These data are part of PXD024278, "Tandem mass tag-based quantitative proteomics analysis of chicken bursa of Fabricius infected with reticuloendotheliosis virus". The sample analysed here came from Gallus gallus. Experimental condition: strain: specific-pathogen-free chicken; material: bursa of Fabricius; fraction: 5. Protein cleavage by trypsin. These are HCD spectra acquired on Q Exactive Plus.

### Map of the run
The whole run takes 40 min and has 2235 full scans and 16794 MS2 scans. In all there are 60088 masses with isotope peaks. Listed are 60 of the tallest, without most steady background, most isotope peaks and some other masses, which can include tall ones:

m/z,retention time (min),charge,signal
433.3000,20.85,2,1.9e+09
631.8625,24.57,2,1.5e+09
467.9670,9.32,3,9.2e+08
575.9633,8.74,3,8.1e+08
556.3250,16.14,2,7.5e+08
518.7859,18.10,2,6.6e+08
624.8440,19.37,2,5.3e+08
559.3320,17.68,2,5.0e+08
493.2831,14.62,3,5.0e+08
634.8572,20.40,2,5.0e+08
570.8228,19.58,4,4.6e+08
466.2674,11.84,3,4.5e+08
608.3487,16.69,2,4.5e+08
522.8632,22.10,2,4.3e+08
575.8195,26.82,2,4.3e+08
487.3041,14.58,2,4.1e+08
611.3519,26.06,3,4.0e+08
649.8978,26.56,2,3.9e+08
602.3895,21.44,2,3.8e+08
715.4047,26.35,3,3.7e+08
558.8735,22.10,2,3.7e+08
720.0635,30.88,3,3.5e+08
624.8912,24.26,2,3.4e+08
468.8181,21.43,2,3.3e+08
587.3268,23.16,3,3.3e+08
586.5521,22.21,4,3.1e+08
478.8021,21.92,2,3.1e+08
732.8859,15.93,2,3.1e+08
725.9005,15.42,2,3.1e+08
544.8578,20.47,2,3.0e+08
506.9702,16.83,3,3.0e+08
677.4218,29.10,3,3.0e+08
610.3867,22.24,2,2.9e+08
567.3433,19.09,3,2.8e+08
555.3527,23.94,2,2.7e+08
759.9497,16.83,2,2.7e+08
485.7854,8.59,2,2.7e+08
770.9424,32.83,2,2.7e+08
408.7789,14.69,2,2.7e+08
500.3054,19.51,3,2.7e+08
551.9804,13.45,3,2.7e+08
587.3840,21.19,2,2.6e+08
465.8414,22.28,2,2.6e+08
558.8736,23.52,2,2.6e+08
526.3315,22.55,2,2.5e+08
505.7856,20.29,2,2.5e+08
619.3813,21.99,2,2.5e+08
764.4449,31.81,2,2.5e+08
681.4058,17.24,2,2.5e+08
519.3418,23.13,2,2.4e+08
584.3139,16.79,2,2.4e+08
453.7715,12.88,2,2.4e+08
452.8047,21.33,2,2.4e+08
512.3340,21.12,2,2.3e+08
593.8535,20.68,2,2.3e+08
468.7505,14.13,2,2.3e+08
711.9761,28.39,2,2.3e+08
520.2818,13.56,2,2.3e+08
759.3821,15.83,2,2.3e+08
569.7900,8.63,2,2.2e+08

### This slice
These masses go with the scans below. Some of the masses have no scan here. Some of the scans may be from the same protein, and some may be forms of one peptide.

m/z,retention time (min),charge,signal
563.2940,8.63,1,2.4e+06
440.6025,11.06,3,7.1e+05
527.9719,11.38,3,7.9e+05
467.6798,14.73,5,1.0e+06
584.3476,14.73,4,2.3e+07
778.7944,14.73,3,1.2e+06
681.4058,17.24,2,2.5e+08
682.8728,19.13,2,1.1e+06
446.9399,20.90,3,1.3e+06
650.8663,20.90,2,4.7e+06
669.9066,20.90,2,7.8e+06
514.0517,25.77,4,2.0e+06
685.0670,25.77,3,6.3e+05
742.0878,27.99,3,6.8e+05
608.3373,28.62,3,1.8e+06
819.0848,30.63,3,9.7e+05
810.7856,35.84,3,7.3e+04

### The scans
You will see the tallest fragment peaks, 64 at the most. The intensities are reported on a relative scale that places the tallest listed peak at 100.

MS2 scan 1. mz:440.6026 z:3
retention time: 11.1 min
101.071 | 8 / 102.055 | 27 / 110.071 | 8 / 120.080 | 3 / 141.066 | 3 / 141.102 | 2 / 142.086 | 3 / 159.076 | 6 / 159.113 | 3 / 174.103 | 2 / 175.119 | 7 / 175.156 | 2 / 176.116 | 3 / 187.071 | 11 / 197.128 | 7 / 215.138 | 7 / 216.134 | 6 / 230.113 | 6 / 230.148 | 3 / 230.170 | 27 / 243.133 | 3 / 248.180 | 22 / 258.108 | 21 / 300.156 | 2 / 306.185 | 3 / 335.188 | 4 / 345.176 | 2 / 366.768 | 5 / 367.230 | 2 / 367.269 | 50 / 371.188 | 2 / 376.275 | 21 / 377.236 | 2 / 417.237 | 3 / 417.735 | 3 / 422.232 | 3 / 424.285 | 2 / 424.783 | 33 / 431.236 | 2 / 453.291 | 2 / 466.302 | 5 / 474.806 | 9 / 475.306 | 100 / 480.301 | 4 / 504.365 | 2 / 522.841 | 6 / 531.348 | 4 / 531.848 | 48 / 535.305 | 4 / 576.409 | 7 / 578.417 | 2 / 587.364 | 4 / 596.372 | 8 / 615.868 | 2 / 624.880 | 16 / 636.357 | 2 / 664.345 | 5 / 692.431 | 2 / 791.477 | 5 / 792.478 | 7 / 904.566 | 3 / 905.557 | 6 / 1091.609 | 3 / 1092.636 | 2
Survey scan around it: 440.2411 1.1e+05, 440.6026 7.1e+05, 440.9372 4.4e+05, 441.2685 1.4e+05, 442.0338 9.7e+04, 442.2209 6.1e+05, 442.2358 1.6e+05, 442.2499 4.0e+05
Fragment annotation:
101.071 a2
102.055 E immonium
159.076 int(GE-28)
187.071 int(GE)
197.128 int(LT-18)
215.138 int(LT)
230.113 a3
230.170 tag ion
243.133 int(EL)
258.108 b3
300.156 int(GEL)
367.269 y2(2+)
371.188 b4
376.275 y1
424.783 y3(2+)
466.302 y4-18(2+)
475.306 y4(2+)
522.841 y5-18(2+)
531.848 y5(2+)
587.364 y6-18(2+)
596.372 y6(2+)
624.880 y7(2+)
Candidate sequences:
#1 AGELTDK[+229.1629]K[+229.1629] (99%)
Protein: RNA helicase (LOC121108097, A0A8V0ZPM1)

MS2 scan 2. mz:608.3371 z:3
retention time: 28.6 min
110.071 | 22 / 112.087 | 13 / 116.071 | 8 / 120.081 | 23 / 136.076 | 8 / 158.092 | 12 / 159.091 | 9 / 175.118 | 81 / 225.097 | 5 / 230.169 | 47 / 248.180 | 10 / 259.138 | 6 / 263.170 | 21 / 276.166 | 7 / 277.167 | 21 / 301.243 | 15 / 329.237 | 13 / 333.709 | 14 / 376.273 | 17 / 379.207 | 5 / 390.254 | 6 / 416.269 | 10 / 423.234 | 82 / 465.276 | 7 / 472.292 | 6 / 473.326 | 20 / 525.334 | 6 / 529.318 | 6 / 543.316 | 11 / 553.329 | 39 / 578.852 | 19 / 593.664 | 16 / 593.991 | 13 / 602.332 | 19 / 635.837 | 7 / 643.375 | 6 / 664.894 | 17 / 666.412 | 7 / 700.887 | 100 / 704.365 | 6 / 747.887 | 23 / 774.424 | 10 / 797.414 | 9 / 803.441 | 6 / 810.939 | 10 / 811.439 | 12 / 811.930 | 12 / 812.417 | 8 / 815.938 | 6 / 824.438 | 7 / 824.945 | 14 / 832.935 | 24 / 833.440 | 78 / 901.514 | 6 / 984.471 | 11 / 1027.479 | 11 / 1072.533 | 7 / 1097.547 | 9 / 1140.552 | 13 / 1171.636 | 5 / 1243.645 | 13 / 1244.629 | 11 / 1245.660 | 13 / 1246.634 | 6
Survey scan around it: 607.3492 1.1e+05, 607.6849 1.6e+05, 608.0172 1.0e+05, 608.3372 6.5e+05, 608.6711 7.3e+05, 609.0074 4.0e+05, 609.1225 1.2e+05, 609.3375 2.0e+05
Fragment annotation: no assignments
Candidate sequences: not identified

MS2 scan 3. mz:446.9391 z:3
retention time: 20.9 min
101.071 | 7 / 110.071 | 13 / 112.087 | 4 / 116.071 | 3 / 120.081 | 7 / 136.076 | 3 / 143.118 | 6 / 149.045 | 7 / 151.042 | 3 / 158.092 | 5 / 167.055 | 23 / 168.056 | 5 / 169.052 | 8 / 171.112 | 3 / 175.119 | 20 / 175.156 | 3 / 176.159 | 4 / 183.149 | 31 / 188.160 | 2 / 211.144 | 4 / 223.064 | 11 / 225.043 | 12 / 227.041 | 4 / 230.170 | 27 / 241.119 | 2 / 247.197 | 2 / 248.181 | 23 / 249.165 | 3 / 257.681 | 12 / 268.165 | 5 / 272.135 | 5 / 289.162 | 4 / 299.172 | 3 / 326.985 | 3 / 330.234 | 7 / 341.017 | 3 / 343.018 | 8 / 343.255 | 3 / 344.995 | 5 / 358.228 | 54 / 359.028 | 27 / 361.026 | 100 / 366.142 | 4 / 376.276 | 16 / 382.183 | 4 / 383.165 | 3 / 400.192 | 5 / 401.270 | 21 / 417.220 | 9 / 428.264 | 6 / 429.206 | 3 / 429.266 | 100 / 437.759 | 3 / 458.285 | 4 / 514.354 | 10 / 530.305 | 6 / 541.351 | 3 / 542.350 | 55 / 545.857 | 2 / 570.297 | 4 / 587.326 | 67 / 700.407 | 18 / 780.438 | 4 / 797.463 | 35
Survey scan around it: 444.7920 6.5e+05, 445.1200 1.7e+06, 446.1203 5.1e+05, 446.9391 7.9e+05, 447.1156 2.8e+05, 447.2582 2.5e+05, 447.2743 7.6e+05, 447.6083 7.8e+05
Fragment annotation:
101.071 Q immonium
112.087 R-17 immonium
143.118 int(IG-28)
158.092 y1-17
171.112 int(IG)
175.119 y1
183.149 int(IP-28)
211.144 int(IP)
230.170 tag ion
268.165 int(PIG)
272.135 y2-17
289.162 y2
299.172 int(GLQ)
330.234 a1
358.228 b1
400.192 y3-17
401.270 a2
417.220 y3
429.266 b2
514.354 a3
530.305 y4
542.350 b3
570.297 y5-17
587.326 y5
700.407 y6
780.438 y7-17
797.463 y7
Candidate sequences:
#1 [+229.1629]-QAIPIGLQNR (99%)
Protein: RNA helicase (LOC121108097, A0A8V0ZPM1)

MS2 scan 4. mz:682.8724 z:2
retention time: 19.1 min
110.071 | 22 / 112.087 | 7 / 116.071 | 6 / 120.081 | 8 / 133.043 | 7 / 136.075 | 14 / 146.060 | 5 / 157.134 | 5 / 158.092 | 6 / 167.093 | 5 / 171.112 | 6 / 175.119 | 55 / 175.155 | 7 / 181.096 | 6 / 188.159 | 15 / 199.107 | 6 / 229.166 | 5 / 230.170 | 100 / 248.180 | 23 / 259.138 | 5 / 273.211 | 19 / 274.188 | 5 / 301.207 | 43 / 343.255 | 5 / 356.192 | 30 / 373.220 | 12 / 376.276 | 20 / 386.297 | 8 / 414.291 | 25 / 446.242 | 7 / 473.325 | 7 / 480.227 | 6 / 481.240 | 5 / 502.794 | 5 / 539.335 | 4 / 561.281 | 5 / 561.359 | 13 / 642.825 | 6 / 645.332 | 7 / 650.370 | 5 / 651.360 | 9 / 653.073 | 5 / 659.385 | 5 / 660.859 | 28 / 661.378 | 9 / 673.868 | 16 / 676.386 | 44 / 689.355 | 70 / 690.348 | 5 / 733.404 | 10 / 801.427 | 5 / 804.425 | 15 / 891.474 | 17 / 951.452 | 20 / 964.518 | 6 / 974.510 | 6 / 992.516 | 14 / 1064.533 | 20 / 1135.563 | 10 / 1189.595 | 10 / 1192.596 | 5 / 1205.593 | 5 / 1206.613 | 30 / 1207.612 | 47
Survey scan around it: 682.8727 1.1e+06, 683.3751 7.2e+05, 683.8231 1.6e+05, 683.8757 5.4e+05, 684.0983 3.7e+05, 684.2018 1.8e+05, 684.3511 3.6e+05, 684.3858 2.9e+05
Fragment annotation:
112.087 R-17 immonium
120.081 F immonium
158.092 y1-17
171.112 int(TP-28)
175.119 y1
181.096 int(TP-18)
199.107 int(TP)
230.170 tag ion
259.138 y2-17
273.211 a1
301.207 b1
356.192 y3-17
373.220 y3
386.297 a2
414.291 b2
561.359 b3
673.868 parent-18(2+)
676.386 b4
689.355 y7
733.404 b5
891.474 b7
951.452 y9
974.510 b8-18
992.516 b8
1064.533 y10
Candidate sequences:
#1 [+229.1629]-AIFDGASTPTR (99%)
Protein: CCM2 scaffolding protein (CCM2, A0A8V1AA01)

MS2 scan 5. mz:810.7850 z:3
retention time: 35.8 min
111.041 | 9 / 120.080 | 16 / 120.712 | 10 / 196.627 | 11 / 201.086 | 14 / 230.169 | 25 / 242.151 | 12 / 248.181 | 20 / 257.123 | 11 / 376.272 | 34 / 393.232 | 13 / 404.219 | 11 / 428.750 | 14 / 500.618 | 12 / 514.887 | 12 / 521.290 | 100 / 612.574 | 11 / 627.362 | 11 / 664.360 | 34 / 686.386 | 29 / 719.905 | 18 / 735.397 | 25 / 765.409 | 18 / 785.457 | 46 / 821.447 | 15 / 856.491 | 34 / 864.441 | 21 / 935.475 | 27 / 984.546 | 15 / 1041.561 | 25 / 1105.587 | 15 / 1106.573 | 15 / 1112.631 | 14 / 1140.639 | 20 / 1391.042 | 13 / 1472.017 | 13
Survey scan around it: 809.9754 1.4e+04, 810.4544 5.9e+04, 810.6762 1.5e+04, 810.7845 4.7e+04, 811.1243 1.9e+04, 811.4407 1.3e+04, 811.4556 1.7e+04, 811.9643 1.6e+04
Fragment annotation:
201.086 int(AE)
230.169 tag ion
257.123 int(AQG)
376.272 y1
664.360 y3
686.386 b4
735.397 y4
785.457 b5
856.491 b6
864.441 y5
935.475 y6
984.546 b7
1041.561 b8
1105.587 y8
1140.639 b9
Candidate sequences:
#1 [+229.1629]-LDVEVAQGVIAGIAEAC[+57.0215]QK[+229.1629] picked at isotope +1 (99%)
Protein: Trifunctional purine biosynthetic protein adenosine-3 (GART, P21872)

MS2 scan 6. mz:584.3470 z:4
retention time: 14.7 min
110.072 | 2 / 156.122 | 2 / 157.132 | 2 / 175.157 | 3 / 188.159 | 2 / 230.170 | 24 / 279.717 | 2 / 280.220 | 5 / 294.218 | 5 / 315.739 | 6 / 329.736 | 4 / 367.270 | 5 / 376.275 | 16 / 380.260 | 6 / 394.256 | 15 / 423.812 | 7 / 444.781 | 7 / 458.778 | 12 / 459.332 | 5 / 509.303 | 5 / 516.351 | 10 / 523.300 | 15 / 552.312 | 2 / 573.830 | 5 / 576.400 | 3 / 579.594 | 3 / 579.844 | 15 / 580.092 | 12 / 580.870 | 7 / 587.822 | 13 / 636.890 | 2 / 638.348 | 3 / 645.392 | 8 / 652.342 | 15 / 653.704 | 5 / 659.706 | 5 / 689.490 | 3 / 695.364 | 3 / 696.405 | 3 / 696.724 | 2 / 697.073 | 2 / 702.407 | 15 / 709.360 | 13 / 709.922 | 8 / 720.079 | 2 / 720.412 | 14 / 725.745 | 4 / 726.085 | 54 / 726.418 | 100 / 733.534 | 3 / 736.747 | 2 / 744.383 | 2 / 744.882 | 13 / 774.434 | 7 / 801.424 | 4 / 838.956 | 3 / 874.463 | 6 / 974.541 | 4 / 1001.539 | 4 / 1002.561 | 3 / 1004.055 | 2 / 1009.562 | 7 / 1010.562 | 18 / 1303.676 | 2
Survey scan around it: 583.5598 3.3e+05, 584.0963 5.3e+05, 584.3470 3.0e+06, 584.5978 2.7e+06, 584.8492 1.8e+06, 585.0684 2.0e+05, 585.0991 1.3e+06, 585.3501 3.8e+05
Fragment annotation:
230.170 tag ion
294.218 b1(2+)
329.736 b2(2+)
367.270 y2(2+)
376.275 y1
394.256 b3(2+)
423.812 y3(2+)
458.778 b4(2+)
459.332 y4(2+)
516.351 y5(2+)
523.300 b5(2+)
579.844 parent-18(4+)
580.092 parent-17(4+)
580.870 y6(2+)
587.822 b6(2+)
645.392 y7(2+)
652.342 b7(2+)
653.704 b11(3+)
709.360 b8(2+)
709.922 y8(2+)
733.534 y2
744.882 b9(2+)
774.434 y9(2+)
801.424 b10(2+)
838.956 y10(2+)
1303.676 b7
Candidate sequences:
#1 [+229.1629]-K[+229.1629]AEEEEENALK[+229.1629]K[+229.1629] (99%)
Protein: RNA helicase (LOC121108097, A0A8V0ZPM1)

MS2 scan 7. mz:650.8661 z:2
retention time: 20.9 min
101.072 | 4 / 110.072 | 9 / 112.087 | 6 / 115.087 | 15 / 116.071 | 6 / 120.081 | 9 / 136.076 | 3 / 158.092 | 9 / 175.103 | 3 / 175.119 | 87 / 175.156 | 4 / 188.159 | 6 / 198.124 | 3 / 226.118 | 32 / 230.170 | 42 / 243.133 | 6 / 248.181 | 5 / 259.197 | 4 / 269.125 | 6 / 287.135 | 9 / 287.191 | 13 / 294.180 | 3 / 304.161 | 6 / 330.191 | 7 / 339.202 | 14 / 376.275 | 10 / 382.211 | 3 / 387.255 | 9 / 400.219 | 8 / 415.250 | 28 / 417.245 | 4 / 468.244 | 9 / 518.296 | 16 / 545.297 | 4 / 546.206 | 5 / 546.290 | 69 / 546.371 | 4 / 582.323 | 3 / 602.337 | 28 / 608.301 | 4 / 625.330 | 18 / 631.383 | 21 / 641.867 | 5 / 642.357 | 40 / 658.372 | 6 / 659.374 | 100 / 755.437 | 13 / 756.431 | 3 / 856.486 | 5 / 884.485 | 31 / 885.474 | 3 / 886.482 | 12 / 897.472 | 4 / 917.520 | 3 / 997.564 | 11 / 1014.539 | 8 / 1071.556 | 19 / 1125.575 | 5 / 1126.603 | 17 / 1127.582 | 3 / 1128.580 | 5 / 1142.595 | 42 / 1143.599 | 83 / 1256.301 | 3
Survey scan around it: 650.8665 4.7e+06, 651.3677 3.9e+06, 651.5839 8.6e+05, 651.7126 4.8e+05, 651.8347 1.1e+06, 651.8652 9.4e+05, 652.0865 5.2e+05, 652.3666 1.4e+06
Fragment annotation:
101.072 Q immonium
112.087 R-17 immonium
158.092 y1-17
175.119 y1
198.124 int(PQ-28)
226.118 int(PQ)
230.170 tag ion
243.133 int(LE)
259.197 a1
287.135 y2-17
287.191 b1
304.161 y2
339.202 int(LPQ)
387.255 a2
400.219 y3-17
415.250 b2
417.245 y3
468.244 int(PQLE)
518.296 a3
546.290 b3
625.330 y5-17
631.383 a4
642.357 y5
659.374 b4
755.437 y6
756.431 b5
856.486 a6
884.485 b6
886.482 y7
997.564 b7
1014.539 y8
1126.603 b8
Candidate sequences:
#1 [+229.1629]-GQMLPQLER (99%)
Protein: Trifunctional purine biosynthetic protein adenosine-3 (GART, P21872)

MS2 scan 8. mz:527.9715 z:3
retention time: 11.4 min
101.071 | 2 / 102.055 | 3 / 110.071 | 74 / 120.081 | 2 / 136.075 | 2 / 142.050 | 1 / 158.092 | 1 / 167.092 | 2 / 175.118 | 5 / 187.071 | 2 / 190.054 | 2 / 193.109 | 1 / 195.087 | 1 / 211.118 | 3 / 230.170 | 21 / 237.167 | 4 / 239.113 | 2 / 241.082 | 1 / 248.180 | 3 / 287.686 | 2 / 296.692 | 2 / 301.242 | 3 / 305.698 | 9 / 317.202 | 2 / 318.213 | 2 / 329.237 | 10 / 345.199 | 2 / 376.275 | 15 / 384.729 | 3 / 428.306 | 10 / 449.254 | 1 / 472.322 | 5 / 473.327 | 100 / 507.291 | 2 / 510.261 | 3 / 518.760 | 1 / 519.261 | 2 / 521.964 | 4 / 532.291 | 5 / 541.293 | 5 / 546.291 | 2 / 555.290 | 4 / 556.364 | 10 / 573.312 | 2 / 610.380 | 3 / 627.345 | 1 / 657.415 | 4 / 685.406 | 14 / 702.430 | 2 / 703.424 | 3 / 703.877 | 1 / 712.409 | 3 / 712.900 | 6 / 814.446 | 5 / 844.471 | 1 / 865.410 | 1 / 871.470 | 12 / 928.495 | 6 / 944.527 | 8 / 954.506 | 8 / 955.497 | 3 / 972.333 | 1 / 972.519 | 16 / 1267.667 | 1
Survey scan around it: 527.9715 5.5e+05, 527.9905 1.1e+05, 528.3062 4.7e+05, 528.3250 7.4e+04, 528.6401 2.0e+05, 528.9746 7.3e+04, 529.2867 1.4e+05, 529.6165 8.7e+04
Fragment annotation:
101.071 Q immonium
102.055 E immonium
110.071 H immonium
187.071 int(Q[+0.9840]G)
211.118 int(TH-28)
230.170 tag ion
237.167 y2(2+)
239.113 int(TH)
301.242 a1
305.698 y3(2+)
329.237 b1
376.275 y1
384.729 y5(2+)
428.306 b2
449.254 y6(2+)
473.327 y2
521.964 parent-18(3+)
546.291 b8-18(2+)
555.290 b8(2+)
556.364 b3
610.380 y3
657.415 a4
685.406 b4
814.446 b5
871.470 b6
944.527 a7
954.506 b7-18
955.497 b7-17
972.519 b7
Candidate sequences:
#1 [+229.1629]-VVQEQ[+0.9840]GTHPK[+229.1629] (99%)
Protein: Myosin-9 (MYH9, P14105)

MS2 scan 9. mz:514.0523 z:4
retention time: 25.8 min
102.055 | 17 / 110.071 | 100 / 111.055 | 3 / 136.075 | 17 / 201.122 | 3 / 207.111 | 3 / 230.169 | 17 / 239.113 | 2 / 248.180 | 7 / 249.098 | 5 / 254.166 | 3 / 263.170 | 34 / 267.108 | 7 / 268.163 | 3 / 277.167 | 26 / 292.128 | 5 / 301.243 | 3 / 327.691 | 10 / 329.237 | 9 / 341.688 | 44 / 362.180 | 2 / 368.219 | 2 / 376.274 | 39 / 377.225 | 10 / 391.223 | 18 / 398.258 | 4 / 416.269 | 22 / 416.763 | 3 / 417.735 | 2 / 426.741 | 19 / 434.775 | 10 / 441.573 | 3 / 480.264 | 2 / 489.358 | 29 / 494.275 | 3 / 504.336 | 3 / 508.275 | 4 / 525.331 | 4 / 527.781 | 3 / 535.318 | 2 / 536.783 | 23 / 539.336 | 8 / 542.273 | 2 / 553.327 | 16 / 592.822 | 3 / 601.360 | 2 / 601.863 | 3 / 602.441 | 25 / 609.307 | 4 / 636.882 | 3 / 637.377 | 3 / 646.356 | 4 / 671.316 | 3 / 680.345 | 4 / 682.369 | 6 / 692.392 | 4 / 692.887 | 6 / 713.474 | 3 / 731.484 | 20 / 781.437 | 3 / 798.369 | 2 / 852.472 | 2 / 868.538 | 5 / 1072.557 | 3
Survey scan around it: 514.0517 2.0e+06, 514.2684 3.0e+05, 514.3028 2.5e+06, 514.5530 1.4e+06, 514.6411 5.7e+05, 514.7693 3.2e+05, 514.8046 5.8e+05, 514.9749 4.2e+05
Fragment annotation:
102.055 E immonium
110.071 H immonium
136.075 Y immonium
230.169 tag ion
239.113 int(HE-28)
249.098 int(HE-18)
267.108 int(HE)
268.163 b3-18(2+)
277.167 b3(2+)
292.128 int(AYG)
301.243 a1
329.237 b1
341.688 b4(2+)
376.274 y1
391.223 b5(2+)
398.258 b2-18
416.269 b2
417.735 b6-18(2+)
426.741 b6(2+)
434.775 y5(2+)
441.573 b10(3+)
489.358 y2
508.275 b7(2+)
525.331 a3
527.781 b8-18(2+)
535.318 b3-18
536.783 b8(2+)
553.327 b3
601.360 y8(2+)
601.863 y8(2+) M+1
602.441 y3
636.882 y9(2+)
682.369 b4
713.474 y4-18
731.484 y4
781.437 b5
852.472 b6
868.538 y5
1072.557 b8
Candidate sequences:
#1 [+229.1629]-VSHEVAYGLHELLK[+229.1629] (99%)
Protein: Golgi-specific brefeldin A-resistance guanine nucleotide exchange factor 1 (GBF1, A0A8V0ZGA4)

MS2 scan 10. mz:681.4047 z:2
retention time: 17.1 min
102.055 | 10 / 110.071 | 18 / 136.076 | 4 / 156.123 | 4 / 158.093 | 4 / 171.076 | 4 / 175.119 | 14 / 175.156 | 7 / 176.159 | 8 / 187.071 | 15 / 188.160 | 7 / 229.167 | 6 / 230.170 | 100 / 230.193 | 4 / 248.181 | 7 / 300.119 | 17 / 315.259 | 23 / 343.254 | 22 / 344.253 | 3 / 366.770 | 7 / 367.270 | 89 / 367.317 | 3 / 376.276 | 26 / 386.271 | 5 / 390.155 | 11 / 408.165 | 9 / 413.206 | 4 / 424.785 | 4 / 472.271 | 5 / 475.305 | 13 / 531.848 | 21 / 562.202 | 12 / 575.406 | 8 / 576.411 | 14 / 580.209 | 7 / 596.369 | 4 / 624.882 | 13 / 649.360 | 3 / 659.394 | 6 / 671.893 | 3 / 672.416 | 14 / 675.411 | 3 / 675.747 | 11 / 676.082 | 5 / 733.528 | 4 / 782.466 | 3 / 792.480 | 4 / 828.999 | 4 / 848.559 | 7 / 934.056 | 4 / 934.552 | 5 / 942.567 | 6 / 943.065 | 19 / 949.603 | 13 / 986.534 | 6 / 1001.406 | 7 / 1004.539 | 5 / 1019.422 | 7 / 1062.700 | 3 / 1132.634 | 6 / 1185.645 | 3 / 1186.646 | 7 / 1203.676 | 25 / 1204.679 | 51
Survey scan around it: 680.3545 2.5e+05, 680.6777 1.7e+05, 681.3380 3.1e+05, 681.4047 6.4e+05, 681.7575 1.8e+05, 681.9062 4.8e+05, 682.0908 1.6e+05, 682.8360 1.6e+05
Compared with scan 1, the neutral mass is about 42.01 Da heavier. Recurring here: that scan's y1, y4(2+), y5(2+), y6(2+) and y7(2+). Moved by the same mass: scan 1's b3 to 300.119, b4 to 413.206.
Fragment annotation:
102.055 E immonium
171.076 b2
230.170 tag ion
300.119 b3
376.276 y1
413.206 b4
475.305 y4(2+)
531.848 y5(2+)
596.369 y6(2+)
624.882 y7(2+)
733.528 y2
848.559 y3
949.603 y4
986.534 b7
1062.700 y5
Candidate sequences:
#1 [+42.0106]-AGELTDK[+229.1629]K[+229.1629] (99%)
Protein: RNA helicase (LOC121108097, A0A8V0ZPM1)

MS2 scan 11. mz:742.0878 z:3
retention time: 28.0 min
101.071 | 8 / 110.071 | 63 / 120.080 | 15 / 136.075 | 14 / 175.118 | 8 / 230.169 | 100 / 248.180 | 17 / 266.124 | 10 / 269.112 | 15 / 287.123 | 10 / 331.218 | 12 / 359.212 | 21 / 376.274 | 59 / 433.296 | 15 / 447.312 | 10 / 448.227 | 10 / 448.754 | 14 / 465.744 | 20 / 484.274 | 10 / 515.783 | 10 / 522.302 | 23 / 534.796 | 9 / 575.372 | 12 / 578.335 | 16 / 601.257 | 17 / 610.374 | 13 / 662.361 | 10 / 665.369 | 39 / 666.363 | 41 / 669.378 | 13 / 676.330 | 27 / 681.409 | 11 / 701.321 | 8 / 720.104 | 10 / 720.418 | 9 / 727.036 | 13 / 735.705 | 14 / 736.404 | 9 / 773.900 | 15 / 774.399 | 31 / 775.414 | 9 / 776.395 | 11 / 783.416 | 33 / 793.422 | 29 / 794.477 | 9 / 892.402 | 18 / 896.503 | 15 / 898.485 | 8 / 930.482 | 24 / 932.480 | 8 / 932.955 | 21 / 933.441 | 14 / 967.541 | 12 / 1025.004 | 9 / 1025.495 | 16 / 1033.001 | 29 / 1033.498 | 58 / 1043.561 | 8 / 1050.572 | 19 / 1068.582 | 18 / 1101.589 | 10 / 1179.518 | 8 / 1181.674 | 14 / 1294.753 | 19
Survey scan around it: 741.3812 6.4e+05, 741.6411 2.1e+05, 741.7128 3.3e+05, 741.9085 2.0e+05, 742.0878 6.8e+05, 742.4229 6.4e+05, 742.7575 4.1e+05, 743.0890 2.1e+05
Fragment annotation:
101.071 Q immonium
110.071 H immonium
230.169 tag ion
376.274 y1
465.744 y6(2+)
578.335 y3
665.369 y4
669.378 b4
736.404 parent-17(3+)
775.414 y5-18
776.395 y5-17
783.416 b5
793.422 y5
896.503 b6
930.482 y6
967.541 b7
1043.561 y7
1050.572 b8-18
1068.582 b8
1181.674 b9
1294.753 b10
Candidate sequences:
#1 [+229.1629]-PLNDNIATLLHQSSDK[+229.1629] (90%)
Protein: Myosin-9 (MYH9, P14105)

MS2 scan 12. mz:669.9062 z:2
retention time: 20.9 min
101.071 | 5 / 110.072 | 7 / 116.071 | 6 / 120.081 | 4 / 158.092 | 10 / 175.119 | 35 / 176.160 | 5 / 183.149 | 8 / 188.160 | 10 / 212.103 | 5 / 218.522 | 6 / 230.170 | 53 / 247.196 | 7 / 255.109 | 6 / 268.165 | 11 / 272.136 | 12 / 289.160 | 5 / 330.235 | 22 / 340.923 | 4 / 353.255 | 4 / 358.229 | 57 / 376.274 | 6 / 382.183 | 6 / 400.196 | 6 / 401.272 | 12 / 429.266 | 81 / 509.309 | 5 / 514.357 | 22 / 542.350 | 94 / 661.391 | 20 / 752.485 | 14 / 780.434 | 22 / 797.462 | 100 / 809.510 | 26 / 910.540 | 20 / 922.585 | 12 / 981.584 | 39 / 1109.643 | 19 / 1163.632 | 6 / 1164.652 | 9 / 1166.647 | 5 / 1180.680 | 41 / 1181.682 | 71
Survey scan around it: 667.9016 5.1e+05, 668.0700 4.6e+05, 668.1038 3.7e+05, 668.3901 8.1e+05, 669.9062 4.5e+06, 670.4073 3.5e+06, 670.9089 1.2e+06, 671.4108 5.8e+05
The same neutral mass as scan 3, at another charge and at about the same time. Shared peaks include that scan's b1, b2, b3, y1, y2 and y7.
Fragment annotation:
101.071 Q immonium
158.092 y1-17
175.119 y1
230.170 tag ion
268.165 int(PIG)
272.136 y2-17
289.160 y2
330.235 a1
358.229 b1
400.196 y3-17
401.272 a2
429.266 b2
509.309 int(PIGLQ)
514.357 a3
542.350 b3
661.391 parent-17(2+)
752.485 b5
780.434 y7-17
797.462 y7
809.510 b6
910.540 y8
922.585 b7
981.584 y9
Candidate sequences:
#1 [+229.1629]-QAIPIGLQNR (99%)
Protein: RNA helicase (LOC121108097, A0A8V0ZPM1)

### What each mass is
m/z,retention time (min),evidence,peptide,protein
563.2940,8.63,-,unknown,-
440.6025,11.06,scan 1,AGELTDK[+229.1629]K[+229.1629],RNA helicase (A0A8V0ZPM1)
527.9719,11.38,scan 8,[+229.1629]-VVQEQ[+0.9840]GTHPK[+229.1629],MYH9
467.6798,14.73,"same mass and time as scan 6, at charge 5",[+229.1629]-K[+229.1629]AEEEEENALK[+229.1629]K[+229.1629],RNA helicase (A0A8V0ZPM1)
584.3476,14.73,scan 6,[+229.1629]-K[+229.1629]AEEEEENALK[+229.1629]K[+229.1629],RNA helicase (A0A8V0ZPM1)
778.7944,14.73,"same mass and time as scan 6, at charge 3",[+229.1629]-K[+229.1629]AEEEEENALK[+229.1629]K[+229.1629],RNA helicase (A0A8V0ZPM1)
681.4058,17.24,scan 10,[+42.0106]-AGELTDK[+229.1629]K[+229.1629],RNA helicase (A0A8V0ZPM1)
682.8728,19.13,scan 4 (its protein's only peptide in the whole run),[+229.1629]-AIFDGASTPTR,CCM2 (rests on one peptide)
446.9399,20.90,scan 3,[+229.1629]-QAIPIGLQNR,RNA helicase (A0A8V0ZPM1)
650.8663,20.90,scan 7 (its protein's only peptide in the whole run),[+229.1629]-GQMLPQLER,GART (rests on one peptide)
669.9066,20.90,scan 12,[+229.1629]-QAIPIGLQNR,RNA helicase (A0A8V0ZPM1)
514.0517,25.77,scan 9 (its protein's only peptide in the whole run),[+229.1629]-VSHEVAYGLHELLK[+229.1629],GBF1 (rests on one peptide)
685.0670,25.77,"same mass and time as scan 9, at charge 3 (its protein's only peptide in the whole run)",[+229.1629]-VSHEVAYGLHELLK[+229.1629],GBF1 (rests on one peptide)
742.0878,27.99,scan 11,[+229.1629]-PLNDNIATLLHQSSDK[+229.1629],MYH9
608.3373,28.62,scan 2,unknown,-
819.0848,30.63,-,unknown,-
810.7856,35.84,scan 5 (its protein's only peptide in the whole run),[+229.1629]-LDVEVAQGVIAGIAEAC[+57.0215]QK[+229.1629] picked at isotope +1,GART (rests on one peptide)

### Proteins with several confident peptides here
- Scans 1, 3, 6, 10 and 12: 3 peptides of RNA helicase (LOC121108097, A0A8V0ZPM1). These scans cover residues 2-9, 121-132 and 493-502 of its 1193 residues.
- Scans 5 and 7: 2 peptides of Trifunctional purine biosynthetic protein adenosine-3 (GART, P21872). These scans cover residues 543-561 and 596-604 of its 1003 residues.
- Scans 8 and 11: 2 peptides of Myosin-9 (MYH9, P14105). These scans cover residues 546-555 and 591-606 of its 1959 residues.